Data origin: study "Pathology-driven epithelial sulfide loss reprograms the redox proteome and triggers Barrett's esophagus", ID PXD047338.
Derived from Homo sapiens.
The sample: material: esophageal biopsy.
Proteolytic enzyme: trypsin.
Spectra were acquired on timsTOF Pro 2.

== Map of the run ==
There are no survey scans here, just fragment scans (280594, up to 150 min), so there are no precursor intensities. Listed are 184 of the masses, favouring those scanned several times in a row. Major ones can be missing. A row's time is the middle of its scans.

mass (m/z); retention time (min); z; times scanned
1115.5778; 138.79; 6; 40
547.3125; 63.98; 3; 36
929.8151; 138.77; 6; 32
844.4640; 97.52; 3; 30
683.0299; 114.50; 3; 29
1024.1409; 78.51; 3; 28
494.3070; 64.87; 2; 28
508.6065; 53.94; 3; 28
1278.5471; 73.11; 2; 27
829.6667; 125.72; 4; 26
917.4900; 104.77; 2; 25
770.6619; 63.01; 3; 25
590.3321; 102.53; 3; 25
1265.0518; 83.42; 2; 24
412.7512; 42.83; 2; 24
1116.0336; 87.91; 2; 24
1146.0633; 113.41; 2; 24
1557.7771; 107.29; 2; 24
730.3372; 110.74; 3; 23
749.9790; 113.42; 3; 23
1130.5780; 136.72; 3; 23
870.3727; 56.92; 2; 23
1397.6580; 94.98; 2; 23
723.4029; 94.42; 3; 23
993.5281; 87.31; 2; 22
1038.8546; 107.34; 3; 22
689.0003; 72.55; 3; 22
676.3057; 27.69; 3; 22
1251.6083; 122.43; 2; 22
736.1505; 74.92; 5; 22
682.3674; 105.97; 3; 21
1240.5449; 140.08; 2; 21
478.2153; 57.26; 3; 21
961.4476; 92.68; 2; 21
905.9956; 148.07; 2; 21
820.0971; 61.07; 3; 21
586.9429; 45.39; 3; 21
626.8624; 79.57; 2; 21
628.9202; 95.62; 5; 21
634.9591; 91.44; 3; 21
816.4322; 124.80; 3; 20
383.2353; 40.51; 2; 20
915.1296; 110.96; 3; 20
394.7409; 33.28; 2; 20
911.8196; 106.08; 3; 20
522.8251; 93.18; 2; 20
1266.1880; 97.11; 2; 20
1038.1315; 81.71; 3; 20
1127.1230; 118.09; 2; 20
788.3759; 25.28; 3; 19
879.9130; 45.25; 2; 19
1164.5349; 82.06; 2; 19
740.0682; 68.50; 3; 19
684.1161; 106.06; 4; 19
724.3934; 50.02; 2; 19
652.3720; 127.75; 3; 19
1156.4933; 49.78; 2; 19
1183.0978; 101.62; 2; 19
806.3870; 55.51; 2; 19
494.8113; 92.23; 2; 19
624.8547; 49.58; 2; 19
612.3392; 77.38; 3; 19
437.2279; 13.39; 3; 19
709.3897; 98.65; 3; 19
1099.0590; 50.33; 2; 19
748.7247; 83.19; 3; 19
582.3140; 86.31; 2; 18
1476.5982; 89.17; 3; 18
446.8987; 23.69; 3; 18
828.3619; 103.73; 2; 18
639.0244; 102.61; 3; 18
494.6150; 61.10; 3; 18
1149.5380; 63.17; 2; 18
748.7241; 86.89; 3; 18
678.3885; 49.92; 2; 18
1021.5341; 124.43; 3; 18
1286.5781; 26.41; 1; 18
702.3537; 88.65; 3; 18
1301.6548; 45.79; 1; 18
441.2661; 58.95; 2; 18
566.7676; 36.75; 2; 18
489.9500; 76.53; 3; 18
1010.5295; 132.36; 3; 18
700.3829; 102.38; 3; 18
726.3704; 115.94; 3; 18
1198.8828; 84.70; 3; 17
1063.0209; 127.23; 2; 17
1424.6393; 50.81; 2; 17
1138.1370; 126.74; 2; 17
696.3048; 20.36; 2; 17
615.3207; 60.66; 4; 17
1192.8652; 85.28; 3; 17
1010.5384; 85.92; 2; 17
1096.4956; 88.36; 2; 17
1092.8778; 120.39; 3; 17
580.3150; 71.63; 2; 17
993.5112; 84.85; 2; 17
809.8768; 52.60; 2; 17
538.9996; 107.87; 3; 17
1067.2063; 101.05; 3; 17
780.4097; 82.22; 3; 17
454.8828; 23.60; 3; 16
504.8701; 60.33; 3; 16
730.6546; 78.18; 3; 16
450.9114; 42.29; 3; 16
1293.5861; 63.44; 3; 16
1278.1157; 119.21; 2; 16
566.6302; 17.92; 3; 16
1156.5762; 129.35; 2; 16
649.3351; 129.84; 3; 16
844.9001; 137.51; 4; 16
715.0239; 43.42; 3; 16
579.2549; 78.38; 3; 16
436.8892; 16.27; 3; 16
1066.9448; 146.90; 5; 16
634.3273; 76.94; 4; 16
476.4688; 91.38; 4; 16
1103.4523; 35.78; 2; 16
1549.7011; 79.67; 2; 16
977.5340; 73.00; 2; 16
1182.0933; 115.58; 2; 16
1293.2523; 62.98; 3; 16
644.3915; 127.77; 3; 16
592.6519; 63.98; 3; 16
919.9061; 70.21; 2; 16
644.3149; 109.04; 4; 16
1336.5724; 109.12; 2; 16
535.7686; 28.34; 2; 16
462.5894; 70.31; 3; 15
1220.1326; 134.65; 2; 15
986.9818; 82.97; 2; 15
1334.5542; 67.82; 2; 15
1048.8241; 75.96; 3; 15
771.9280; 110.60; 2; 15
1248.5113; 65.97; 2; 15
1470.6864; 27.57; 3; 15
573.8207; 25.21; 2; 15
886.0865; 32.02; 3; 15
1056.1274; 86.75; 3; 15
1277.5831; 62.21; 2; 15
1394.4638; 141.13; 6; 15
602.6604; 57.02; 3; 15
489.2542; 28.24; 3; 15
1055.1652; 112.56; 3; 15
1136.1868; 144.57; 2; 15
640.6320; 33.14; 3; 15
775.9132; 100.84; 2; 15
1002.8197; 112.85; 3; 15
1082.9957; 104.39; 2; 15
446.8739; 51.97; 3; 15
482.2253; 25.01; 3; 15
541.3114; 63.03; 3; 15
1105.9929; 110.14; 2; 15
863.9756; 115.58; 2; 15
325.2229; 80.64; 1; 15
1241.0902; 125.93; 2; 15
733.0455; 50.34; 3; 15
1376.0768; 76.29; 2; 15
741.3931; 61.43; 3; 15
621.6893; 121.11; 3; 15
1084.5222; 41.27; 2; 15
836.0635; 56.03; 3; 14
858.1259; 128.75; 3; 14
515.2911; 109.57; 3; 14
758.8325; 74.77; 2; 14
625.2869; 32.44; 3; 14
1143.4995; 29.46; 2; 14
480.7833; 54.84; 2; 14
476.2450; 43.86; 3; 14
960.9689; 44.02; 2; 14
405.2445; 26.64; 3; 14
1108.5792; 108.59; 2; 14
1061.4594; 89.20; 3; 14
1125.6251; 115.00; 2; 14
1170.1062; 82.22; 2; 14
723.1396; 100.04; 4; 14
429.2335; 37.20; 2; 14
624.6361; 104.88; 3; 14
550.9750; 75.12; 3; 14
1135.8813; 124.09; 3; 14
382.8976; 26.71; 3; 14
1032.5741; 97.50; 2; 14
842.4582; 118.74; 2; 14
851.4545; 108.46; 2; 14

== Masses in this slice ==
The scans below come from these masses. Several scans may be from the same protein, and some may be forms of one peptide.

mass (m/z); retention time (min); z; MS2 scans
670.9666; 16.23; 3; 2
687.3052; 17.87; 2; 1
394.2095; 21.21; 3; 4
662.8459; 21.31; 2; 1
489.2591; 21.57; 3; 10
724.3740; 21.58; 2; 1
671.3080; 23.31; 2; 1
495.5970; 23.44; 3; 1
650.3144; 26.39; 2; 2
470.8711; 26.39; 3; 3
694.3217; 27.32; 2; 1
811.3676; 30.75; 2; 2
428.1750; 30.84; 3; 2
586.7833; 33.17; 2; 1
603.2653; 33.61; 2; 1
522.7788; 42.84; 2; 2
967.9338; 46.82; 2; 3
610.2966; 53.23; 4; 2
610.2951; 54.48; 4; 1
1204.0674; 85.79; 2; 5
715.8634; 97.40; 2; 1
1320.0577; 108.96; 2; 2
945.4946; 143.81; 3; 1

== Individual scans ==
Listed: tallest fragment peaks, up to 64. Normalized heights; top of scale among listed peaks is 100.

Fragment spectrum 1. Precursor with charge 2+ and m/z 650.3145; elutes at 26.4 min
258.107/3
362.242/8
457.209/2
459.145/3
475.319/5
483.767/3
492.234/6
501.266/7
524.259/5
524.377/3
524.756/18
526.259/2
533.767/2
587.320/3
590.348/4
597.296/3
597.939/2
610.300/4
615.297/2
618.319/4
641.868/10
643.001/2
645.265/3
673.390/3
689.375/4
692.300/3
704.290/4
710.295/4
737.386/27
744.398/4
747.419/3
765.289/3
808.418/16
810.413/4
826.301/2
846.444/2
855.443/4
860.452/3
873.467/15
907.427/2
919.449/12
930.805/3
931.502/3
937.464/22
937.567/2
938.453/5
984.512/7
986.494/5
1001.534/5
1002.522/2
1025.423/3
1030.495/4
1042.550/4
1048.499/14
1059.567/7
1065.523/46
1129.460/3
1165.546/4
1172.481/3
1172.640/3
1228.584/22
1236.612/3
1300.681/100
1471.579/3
What each peak is: 362.242 y3+, 475.319 y4+, 590.348 y5+, 737.386 y6+, 808.418 y7+, 937.464 y8+, 1065.523 y9+, 1228.584 y10+, 1025.423 b9+, 673.390 y6-CH4SO+, 873.467 y8-CH4SO+, 919.449 y8-H2O+, 1048.499 y9-NH3+, 524.259 y9-H2O++, 524.756 y9-NH3++, 618.319 precursor-CH4SO++, 258.107 int(QE)
Candidate: AYQEAM[Oxidation]DISKK
Match confidence: confident

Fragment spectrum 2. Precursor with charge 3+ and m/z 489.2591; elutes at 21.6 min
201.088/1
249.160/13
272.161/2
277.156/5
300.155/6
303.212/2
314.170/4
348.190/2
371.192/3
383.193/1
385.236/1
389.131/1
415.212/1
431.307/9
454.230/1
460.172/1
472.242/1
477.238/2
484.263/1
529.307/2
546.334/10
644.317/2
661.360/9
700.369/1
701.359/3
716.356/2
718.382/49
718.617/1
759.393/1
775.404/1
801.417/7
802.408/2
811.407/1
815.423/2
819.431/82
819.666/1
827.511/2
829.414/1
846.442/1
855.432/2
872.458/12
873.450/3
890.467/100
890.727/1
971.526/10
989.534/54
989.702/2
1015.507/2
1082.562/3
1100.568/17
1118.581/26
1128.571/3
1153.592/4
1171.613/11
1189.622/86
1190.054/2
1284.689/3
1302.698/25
What each peak is: 303.212 y2+, 431.307 y3+, 546.334 y4+, 661.360 y5+, 718.382 y6+, 819.431 y7+, 890.467 y8+, 989.534 y9+, 1118.581 y10+, 1189.622 y11+, 1302.698 y12+, 277.156 b2+, 348.190 b3+, 477.238 b4+, 529.307 y4-NH3+, 700.369 y6-H2O+, 701.359 y6-NH3+, 801.417 y7-H2O+, 802.408 y7-NH3+, 872.458 y8-H2O+, 873.450 y8-NH3+, 971.526 y9-H2O+, 1100.568 y10-H2O+, 1171.613 y11-H2O+, 1284.689 y12-H2O+, 249.160 a2+, 201.088 int(AE), 272.161 int(VAT), 300.155 int(AEV), 314.170 int(LAE), 371.192 int(AEVA), 389.131 int(TGDD)
Candidate: YLAEVATGDDKKR
Match confidence: confident

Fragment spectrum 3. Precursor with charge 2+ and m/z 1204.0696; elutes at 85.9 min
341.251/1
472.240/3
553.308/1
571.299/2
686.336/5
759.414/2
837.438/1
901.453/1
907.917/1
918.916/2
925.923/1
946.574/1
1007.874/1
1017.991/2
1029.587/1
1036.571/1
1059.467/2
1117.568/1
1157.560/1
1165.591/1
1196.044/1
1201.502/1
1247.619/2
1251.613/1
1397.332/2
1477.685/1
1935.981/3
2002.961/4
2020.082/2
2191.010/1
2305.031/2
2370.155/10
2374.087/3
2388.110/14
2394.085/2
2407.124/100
What each peak is: 759.414 y7+, 1247.619 y11+, 918.916 y16++, 1017.991 y18++, 472.240 b5+, 571.299 b6+, 686.336 b7+, 1059.467 b10+, 1477.685 y13-H2O+, 553.308 b6-H2O+
Candidate: AAETVVDPEM[Oxidation]TPYLDIANQTGR
Match confidence: fairly confident

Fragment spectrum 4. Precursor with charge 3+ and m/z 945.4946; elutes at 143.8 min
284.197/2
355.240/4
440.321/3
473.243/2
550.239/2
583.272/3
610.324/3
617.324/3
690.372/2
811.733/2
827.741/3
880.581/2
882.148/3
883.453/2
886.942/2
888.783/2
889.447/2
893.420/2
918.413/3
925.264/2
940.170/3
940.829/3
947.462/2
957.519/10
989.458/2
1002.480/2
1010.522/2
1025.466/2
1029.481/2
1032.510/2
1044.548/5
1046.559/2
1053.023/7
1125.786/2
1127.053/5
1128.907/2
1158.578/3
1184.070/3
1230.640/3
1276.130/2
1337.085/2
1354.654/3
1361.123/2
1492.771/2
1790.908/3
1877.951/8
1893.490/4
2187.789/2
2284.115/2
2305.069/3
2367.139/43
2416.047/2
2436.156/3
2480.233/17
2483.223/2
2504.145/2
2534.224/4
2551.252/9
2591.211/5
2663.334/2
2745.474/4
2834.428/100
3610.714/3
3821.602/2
What each peak is: 957.519 y9+, 1044.548 y10+, 1230.640 y12+, 886.942 y16++, 1127.053 y20++, 2367.139 y21+, 1184.070 y21++, 2480.233 y22+, 2551.252 y23+, 1276.130 y23++, 888.783 y24+++, 284.197 b3+, 355.240 b4+, 1790.908 b16+, 1877.951 b17+, 2534.224 y23-NH3+
Candidate: LGLALNFSVFHYEIAN[Deamidated]SPEEAISLAK
Match confidence: doubtful
Not ruled out: LGLALN[Deamidated]FSVFHYEIANSPEEAISLAK, doubtful
Positional isomers that this scan does not fully resolve.

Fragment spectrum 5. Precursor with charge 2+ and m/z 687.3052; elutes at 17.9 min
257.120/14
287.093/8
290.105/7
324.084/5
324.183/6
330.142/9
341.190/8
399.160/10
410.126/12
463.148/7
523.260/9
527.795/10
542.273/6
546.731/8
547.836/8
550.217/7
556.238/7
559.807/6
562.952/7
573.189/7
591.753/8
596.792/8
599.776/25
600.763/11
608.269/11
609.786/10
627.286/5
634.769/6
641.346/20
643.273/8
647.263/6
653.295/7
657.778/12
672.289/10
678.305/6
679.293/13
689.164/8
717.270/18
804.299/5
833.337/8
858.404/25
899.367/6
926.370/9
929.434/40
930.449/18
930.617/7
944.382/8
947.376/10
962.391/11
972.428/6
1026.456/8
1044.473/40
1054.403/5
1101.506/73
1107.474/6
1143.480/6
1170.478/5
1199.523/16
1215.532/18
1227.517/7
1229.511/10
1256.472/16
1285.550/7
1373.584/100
What each peak is: 341.190 y3+, 858.404 y7+, 929.434 y8+, 1044.473 y9+, 1101.506 y10+, 1215.532 y11+, 608.269 y11++, 330.142 b4+, 833.337 b8+, 962.391 b9+, 1170.478 b11+, 1227.517 b12+, 523.260 y5-H2O+, 1026.456 y9-H2O+, 1285.550 y12-NH3+, 643.273 y12-NH3++, 944.382 b9-H2O+, 678.305 precursor-H2O++
Candidate: ASNGDAW[Dioxidation]VEAHGK
Match confidence: fairly confident

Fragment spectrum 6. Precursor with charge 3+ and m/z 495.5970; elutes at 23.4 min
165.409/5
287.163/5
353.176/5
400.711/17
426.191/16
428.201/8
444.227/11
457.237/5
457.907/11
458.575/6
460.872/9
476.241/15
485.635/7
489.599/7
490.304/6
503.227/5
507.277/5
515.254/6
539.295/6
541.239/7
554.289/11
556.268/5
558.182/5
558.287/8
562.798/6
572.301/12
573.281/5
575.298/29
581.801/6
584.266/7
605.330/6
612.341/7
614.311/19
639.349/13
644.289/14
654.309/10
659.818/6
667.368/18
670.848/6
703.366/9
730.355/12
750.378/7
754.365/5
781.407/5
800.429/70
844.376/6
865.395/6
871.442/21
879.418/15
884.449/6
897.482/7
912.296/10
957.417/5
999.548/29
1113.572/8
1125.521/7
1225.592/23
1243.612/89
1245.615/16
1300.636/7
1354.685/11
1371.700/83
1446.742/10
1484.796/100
What each peak is: 476.241 y4+, 575.298 y5+, 703.366 y6+, 800.429 y7+, 400.711 y7++, 871.442 y8+, 999.548 y9+, 1243.612 y11+, 1371.700 y12+, 457.907 y12+++, 562.798 b10++, 612.341 b11++, 558.287 y5-NH3+, 1225.592 y11-H2O+, 1354.685 y12-NH3+, 667.368 b6-H2O+, 554.289 b10-NH3++, 489.599 precursor-H2O+++, 1484.796 precursor+, 654.309 int(PQVDVD)
Candidate: LKEDKAPQVDVDK
Match confidence: confident

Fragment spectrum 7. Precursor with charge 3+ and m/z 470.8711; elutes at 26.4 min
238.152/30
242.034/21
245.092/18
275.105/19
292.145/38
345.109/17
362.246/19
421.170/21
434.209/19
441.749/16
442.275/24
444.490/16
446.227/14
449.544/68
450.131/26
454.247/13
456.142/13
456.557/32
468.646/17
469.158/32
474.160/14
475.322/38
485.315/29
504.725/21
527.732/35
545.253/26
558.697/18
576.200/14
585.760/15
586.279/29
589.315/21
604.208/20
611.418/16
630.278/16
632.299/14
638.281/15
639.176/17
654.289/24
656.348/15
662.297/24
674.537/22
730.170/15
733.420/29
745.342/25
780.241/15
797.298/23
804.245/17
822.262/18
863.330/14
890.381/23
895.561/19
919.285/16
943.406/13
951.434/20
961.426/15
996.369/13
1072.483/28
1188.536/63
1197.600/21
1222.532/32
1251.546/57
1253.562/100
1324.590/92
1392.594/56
What each peak is: 362.246 y3+, 475.322 y4+, 961.426 y8+, 545.253 y9++, 662.297 y11++, 797.298 b7+, 943.406 y8-H2O+, 919.285 b8-NH3+, 449.544 precursor-CH4SO+++
Candidate: SAYQEAM[Oxidation]DISKK and an aluminium ion in place of three protons (+23.958 Da), position not fixed by the fragments
Match confidence: tentative

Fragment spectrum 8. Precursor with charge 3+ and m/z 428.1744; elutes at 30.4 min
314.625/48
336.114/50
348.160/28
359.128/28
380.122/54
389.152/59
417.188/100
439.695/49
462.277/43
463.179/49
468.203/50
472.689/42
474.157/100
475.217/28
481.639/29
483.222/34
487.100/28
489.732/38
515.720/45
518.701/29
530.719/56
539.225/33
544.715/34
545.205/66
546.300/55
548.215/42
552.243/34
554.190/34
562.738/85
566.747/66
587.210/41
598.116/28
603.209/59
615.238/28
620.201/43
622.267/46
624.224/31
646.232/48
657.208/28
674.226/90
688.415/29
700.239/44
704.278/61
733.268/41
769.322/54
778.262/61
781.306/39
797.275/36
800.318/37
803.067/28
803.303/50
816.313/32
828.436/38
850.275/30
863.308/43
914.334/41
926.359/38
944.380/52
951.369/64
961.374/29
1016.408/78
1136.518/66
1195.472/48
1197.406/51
What each peak is: no assignments
Candidate: unknown

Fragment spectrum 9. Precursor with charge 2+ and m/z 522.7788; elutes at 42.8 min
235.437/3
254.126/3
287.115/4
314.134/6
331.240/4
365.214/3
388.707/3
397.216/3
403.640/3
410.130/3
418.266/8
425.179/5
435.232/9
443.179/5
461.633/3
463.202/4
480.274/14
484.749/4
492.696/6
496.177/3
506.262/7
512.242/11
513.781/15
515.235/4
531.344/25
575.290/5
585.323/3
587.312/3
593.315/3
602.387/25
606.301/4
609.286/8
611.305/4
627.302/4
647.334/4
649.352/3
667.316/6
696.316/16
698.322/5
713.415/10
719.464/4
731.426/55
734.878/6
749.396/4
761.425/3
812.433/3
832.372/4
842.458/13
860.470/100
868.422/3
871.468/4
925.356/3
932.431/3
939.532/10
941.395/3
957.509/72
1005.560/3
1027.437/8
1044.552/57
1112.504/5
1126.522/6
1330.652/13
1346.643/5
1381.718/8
What each peak is: 331.240 y3+, 418.266 y4+, 531.344 y5+, 602.387 y6+, 731.426 y7+, 860.470 y8+, 957.509 y9+, 314.134 b3+, 443.179 b4+, 627.302 b6+, 713.415 y7-H2O+, 842.458 y8-H2O+, 939.532 y9-H2O+, 609.286 b6-H2O+, 696.316 b7-H2O+, 513.781 precursor-H2O++, 1044.552 precursor+
Candidate: SPEEAISLAK
Match confidence: confident

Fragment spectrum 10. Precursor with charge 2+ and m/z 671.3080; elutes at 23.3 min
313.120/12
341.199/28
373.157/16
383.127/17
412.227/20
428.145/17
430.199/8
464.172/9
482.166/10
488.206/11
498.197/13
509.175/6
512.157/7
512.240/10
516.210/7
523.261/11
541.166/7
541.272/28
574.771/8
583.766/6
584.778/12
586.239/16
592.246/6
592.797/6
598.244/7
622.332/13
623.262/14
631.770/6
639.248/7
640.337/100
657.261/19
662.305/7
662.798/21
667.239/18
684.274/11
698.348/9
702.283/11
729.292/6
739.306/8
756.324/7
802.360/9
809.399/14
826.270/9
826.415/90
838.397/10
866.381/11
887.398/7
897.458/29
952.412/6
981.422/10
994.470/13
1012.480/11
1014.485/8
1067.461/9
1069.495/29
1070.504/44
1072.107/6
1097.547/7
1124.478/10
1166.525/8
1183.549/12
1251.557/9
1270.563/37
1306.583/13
Compared with scan 5, this peptide measures about 31.99 Da lighter. The peaks in common include scan 5's y3+. Moved by the same mass: that scan's y7+ to 826.415, y8+ to 897.458, y9+ to 1012.480, y10+ to 1069.495, y11+ to 1183.549.
What each peak is: 341.199 y3+, 412.227 y4+, 541.272 y5+, 640.337 y6+, 826.415 y7+, 897.458 y8+, 1012.480 y9+, 1069.495 y10+, 1183.549 y11+, 1270.563 y12+, 516.210 b6+, 702.283 b7+, 523.261 y5-H2O+, 622.332 y6-H2O+, 809.399 y7-NH3+, 994.470 y9-H2O+, 1166.525 y11-NH3+, 583.766 y11-NH3++, 313.120 b4-NH3+, 428.145 b5-NH3+, 498.197 b6-H2O+, 684.274 b7-H2O+, 488.206 a6+, 662.305 precursor-H2O++, 662.798 precursor-NH3++
Candidate: ASNGDAWVEAHGK
Match confidence: confident

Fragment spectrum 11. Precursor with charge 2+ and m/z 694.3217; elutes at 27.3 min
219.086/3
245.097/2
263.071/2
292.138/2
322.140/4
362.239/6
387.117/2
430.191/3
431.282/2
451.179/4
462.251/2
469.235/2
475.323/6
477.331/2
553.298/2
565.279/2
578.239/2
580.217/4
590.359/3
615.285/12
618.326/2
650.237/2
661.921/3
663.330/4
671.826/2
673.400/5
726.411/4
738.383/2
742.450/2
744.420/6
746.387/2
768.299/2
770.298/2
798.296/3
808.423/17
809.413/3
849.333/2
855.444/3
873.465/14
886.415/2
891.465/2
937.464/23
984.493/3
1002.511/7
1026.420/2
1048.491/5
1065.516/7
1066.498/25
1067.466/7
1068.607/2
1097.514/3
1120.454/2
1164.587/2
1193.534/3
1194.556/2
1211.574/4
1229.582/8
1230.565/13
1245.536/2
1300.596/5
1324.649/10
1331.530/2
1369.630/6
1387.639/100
Compared with scan 1, the neutral mass is about 88.01 Da heavier. Shared peaks include that scan's y3+, y4+, y5+, y7+ and y8+.
What each peak is: 362.239 y3+, 475.323 y4+, 590.359 y5+, 808.423 y7+, 937.464 y8+, 469.235 y8++, 1066.498 y9+, 1229.582 y10+, 615.285 y10++, 1300.596 y11+, 322.140 b3+, 451.179 b4+, 580.217 b5+, 798.296 b7+, 1026.420 b9+, 744.420 y7-CH4SO+, 873.465 y8-CH4SO+, 1002.511 y9-CH4SO+, 1048.491 y9-H2O+, 1211.574 y10-H2O+, 770.298 a7+, 1387.639 precursor+
Candidate: SAYQ[Deamidated]EAM[Oxidation]DISKK
Match confidence: confident

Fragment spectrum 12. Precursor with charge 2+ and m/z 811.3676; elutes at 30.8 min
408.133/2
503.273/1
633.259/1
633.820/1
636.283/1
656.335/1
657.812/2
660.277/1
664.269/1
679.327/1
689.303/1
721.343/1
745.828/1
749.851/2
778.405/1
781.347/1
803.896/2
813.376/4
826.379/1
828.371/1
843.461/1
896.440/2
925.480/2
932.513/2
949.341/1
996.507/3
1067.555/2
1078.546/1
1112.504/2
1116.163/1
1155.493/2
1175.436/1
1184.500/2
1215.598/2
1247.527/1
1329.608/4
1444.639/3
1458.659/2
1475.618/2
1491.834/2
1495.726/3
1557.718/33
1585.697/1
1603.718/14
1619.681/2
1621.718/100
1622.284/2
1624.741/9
What each peak is: 503.273 y5+, 778.405 y7+, 925.480 y8+, 996.507 y9+, 1067.555 y10+, 1329.608 y12+, 1458.659 y13+, 408.133 b3+, 1247.527 b11+, 1475.618 b13+, 932.513 y9-CH4SO+, 1621.718 precursor+
Candidate: YEDM[Oxidation]AAFM[Oxidation]KGAVEK
Match confidence: fairly confident

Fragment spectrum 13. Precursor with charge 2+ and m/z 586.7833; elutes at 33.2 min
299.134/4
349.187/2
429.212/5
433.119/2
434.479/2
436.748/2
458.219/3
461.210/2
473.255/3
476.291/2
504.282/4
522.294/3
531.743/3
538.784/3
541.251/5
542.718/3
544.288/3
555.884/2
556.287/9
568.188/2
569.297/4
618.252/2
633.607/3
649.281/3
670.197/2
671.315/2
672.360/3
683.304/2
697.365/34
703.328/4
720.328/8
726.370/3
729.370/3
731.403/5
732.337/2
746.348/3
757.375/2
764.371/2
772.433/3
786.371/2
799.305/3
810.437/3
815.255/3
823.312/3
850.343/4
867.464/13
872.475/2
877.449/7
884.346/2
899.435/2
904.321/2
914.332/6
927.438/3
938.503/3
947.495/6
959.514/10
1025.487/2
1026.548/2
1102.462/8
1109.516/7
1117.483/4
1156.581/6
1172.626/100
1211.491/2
What each peak is: 697.365 y7+, 349.187 y7++, 810.437 y8+, 867.464 y9+, 938.503 y10+, 927.438 b10+, 429.212 y4-NH3+, 299.134 b4-CH4SO+, 899.435 a10+
Candidate: M[Oxidation]SAGLPGPEAAR
Match confidence: fairly confident

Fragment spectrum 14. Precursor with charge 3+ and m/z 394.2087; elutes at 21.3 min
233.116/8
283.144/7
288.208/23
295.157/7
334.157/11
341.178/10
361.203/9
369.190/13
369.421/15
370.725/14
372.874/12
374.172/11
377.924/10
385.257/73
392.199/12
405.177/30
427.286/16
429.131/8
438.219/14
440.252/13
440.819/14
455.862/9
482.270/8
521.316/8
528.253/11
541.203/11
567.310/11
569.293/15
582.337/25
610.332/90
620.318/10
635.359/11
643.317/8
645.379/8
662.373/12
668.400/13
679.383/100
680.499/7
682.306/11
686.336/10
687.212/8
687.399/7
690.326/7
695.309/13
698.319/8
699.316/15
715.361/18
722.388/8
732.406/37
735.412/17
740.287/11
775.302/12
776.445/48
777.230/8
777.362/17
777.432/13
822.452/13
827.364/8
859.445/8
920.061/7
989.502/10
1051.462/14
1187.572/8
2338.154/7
What each peak is: 288.208 y2+, 385.257 y3+, 582.337 y5+, 679.383 y6+, 776.445 y7+, 405.177 b3+, 482.270 y4-NH3+, 662.373 y6-NH3+
Candidate: KEM[Oxidation]PPT[Dehydrated]NPIR
Match confidence: fairly confident

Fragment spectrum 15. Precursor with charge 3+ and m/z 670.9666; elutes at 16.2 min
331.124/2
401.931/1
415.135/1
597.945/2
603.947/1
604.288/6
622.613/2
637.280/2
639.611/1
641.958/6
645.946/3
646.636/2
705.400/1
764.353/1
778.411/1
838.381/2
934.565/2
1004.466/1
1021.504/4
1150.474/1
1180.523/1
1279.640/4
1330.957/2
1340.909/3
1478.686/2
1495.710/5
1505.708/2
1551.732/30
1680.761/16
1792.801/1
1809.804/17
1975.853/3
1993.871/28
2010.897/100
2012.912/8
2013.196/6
What each peak is: 1021.504 y8+, 1551.732 y13+, 1680.761 y14+, 1809.804 y15+, 603.947 y15+++, 641.958 y16+++, 331.124 b3+, 1004.466 y8-NH3+, 1792.801 y15-NH3+, 2010.897 precursor+
Candidate: SNEEGSEEKGP[Oxidation]EVREYR
Match confidence: doubtful

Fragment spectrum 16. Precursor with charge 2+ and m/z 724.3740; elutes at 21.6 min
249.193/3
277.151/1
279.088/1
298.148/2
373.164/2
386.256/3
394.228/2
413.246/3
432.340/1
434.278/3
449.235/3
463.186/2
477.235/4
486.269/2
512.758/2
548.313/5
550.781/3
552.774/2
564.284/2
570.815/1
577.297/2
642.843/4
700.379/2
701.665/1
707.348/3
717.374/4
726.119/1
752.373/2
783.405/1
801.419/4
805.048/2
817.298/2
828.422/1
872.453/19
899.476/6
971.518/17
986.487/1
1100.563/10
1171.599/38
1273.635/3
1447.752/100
What each peak is: 700.379 y6+, 801.419 y7+, 872.453 y8+, 971.518 y9+, 486.269 y9++, 1100.563 y10+, 550.781 y10++, 1171.599 y11+, 642.843 y12++, 277.151 b2+, 477.235 b4+, 1273.635 b12+, 783.405 y7-H2O+, 577.297 y11-H2O++, 449.235 a4+, 1447.752 precursor+
Candidate: YLAEVATGD[Dehydrated]DKKR
Match confidence: tentative
Not ruled out: YLAEVATGDD[Dehydrated]KKR, tentative; YLAEVAT[Dehydrated]GDDKKR, doubtful
Positional isomers that this scan does not fully resolve.

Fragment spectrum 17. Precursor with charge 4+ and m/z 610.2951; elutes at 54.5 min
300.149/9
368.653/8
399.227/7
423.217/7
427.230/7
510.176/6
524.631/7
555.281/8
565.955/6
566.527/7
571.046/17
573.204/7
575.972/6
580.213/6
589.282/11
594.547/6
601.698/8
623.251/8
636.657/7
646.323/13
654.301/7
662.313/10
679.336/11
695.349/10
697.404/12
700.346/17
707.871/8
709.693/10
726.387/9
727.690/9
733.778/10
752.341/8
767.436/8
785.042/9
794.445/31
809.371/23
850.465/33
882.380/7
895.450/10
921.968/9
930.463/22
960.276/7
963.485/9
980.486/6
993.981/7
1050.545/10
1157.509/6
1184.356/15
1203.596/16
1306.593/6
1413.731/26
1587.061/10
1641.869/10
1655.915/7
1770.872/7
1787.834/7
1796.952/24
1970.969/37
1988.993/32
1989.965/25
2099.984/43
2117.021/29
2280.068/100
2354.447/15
What each peak is: 697.404 y6+, 794.445 y7+, 1413.731 y12+, 1641.869 y14+, 930.463 y16++, 1988.993 y17+, 2117.021 y18+, 2280.068 y19+, 1770.872 y15-H2O+, 921.968 y16-NH3++, 1970.969 y17-H2O+, 2099.984 y18-NH3+
Candidate: SAYQEAM[Oxidation]DISKKEM[Oxidation]PPTNPIR
Match confidence: fairly confident

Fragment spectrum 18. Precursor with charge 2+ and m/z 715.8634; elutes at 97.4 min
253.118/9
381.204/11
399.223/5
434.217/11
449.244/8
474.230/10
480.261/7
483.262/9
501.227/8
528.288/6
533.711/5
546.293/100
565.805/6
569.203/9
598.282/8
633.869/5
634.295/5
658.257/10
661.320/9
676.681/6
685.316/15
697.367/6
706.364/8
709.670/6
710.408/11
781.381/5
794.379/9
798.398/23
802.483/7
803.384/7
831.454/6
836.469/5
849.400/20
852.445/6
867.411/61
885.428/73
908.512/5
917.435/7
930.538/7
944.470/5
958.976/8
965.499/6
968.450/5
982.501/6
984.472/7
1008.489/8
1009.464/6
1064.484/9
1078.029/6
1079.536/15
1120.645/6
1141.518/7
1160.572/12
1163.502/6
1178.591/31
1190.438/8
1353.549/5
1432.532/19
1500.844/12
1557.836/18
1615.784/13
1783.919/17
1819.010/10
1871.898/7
What each peak is: 253.118 y2+, 449.244 y4+, 546.293 y5+, 399.223 b4+, 685.316 b7+, 798.398 b8+, 885.428 b9+, 1079.536 b11+, 1178.591 b12+, 528.288 y5-H2O+, 781.381 b8-NH3+, 867.411 b9-H2O+, 598.282 int(PITGND)
Candidate: SPITGNDLSPPVSF
Match confidence: confident

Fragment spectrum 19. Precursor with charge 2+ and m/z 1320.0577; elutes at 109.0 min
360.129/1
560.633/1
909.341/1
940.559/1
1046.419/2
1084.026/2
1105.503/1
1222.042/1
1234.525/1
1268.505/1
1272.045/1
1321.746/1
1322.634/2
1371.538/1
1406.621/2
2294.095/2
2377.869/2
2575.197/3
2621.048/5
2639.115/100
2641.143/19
What each peak is: 1046.419 b11+, 1234.525 b13+
Candidate: GSGESGIQNSETSPGM[Oxidation]FNFDTFWK
Match confidence: tentative

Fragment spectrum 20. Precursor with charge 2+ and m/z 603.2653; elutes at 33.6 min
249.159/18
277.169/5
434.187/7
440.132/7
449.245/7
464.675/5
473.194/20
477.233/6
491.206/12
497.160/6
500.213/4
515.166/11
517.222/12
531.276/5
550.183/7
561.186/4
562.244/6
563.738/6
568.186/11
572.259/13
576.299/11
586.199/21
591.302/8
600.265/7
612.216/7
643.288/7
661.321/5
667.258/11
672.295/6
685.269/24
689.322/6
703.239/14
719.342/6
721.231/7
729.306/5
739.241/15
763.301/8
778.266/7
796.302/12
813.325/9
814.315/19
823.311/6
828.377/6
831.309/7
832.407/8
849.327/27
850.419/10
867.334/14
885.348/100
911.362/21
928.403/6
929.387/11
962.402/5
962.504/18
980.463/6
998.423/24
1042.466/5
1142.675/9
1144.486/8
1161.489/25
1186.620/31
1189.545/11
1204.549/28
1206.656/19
What each peak is: 729.306 y7+, 929.387 y9+, 1042.466 y10+, 477.233 b4+, 576.299 b5+, 440.132 y4-H2O+, 612.216 y6-H2O+, 911.362 y9-H2O+, 249.159 a2+
Candidate: YLAEVATGDDK, carrying an aluminium ion in place of three protons (+23.958 Da) at an undetermined site
Match confidence: tentative

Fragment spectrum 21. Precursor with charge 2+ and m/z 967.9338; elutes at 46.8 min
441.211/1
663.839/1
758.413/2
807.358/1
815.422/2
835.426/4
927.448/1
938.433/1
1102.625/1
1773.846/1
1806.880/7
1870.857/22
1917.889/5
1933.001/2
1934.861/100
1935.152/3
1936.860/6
What each peak is: 441.211 y3+, 1934.861 precursor+
Candidate: LAEQAERYEDM[Oxidation]AAFM[Oxidation]K
Match confidence: tentative

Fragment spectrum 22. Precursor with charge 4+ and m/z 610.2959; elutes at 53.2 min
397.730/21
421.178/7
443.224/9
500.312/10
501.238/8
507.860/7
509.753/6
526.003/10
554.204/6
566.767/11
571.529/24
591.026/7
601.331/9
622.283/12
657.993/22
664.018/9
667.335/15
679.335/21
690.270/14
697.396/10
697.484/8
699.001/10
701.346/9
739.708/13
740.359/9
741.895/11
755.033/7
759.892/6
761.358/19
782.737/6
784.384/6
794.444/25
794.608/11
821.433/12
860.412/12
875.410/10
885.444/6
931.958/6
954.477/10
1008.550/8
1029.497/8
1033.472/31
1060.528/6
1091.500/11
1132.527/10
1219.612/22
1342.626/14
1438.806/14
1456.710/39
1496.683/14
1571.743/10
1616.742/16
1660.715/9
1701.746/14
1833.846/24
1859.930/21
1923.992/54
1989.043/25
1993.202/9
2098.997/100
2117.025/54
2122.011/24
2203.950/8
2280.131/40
The same precursor as scan 17. Shared peaks include scan 17's y6+, y7+ and y18+.
What each peak is: 697.396 y6+, 794.444 y7+, 397.730 y7++, 821.433 y14++, 1859.930 y16+, 2117.025 y18+, 784.384 y20+++, 1132.527 b20++, 2098.997 y18-H2O+
Candidate: SAYQEAM[Oxidation]DISKKEM[Oxidation]PPTNPIR
Match confidence: fairly confident

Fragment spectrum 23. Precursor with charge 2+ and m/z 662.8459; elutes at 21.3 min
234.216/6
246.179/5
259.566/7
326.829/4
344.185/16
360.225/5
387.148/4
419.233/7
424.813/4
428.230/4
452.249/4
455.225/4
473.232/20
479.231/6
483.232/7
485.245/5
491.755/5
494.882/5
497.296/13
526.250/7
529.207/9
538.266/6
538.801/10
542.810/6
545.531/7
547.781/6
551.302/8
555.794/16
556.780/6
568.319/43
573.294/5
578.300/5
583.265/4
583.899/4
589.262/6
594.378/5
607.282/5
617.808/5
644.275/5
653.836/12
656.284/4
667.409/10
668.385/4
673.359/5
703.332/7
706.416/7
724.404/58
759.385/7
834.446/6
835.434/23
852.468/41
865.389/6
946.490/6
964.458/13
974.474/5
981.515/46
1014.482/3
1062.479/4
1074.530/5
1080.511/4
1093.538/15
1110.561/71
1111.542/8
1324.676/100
What each peak is: 246.179 y2+, 360.225 y3+, 568.319 y5+, 724.404 y7+, 852.468 y8+, 981.515 y9+, 1110.561 y10+, 344.185 b3+, 473.232 b4+, 483.232 b9++, 551.302 y5-NH3+, 835.434 y8-NH3+, 1093.538 y10-NH3+, 583.265 b5-H2O+, 1062.479 b10-NH3+, 653.836 precursor-H2O++
Candidate: TLEEQGVAHNVK
Match confidence: confident

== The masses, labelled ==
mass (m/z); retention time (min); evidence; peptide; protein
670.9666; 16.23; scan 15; SNEEGSEEKGP[Oxidation]EVREYR (only a guess); SFN, if the peptide is right
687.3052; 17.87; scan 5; ASNGDAW[Dioxidation]VEAHGK; HSPA9
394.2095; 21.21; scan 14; KEM[Oxidation]PPT[Dehydrated]NPIR; SFN
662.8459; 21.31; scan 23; TLEEQGVAHNVK; NUB1
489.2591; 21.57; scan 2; YLAEVATGDDKKR; SFN
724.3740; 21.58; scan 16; YLAEVATGD[Dehydrated]DKKR (site uncertain); SFN
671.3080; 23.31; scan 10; ASNGDAWVEAHGK; HSPA9
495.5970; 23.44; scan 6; LKEDKAPQVDVDK; GARS1
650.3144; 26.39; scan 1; AYQEAM[Oxidation]DISKK; SFN
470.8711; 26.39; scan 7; SAYQEAM[Oxidation]DISKK with an aluminium ion in place of three protons (+23.958 Da) (unlocalised) (only a guess); SFN, if the peptide is right
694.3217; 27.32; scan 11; SAYQ[Deamidated]EAM[Oxidation]DISKK; SFN
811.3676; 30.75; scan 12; YEDM[Oxidation]AAFM[Oxidation]KGAVEK; SFN
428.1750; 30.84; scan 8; unlabelled; -
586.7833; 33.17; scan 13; M[Oxidation]SAGLPGPEAAR; PLEKHN1
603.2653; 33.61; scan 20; YLAEVATGDDK plus an aluminium ion in place of three protons (+23.958 Da), site not determined (only a guess); SFN, if the peptide is right
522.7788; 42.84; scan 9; SPEEAISLAK; SFN
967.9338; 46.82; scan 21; LAEQAERYEDM[Oxidation]AAFM[Oxidation]K (uncertain); SFN, if the peptide is right
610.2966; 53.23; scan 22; SAYQEAM[Oxidation]DISKKEM[Oxidation]PPTNPIR; SFN
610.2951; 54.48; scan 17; SAYQEAM[Oxidation]DISKKEM[Oxidation]PPTNPIR; SFN
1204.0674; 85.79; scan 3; AAETVVDPEM[Oxidation]TPYLDIANQTGR; NUB1
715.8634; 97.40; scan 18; SPITGNDLSPPVSF; GARS1
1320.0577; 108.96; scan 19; GSGESGIQNSETSPGM[Oxidation]FNFDTFWK (uncertain); DMKN, if the peptide is right
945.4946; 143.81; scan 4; LGLALNFSVFHYEIAN[Deamidated]SPEEAISLAK (only a guess); SFN, if the peptide is right

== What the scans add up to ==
- Scans 1, 2, 9, 11, 12, 14, 16, 17 and 22: 7 peptides of 14-3-3 protein sigma (SFN, P31947). These scans cover residues 19-32, 130-142, 149-169 and 186-195 of its 248 residues. Scans 4, 7, 15, 20 and 21 may belong here too.
- Scans 3 and 23: 2 peptides of NEDD8 ultimate buster 1 (NUB1, Q9Y5A7). These scans cover residues 141-152 and 200-221 of its 615 residues.
- Scans 6 and 18: 2 peptides of Glycine--tRNA ligase (GARS1, P41250). These scans cover residues 81-93 and 265-278 of its 739 residues.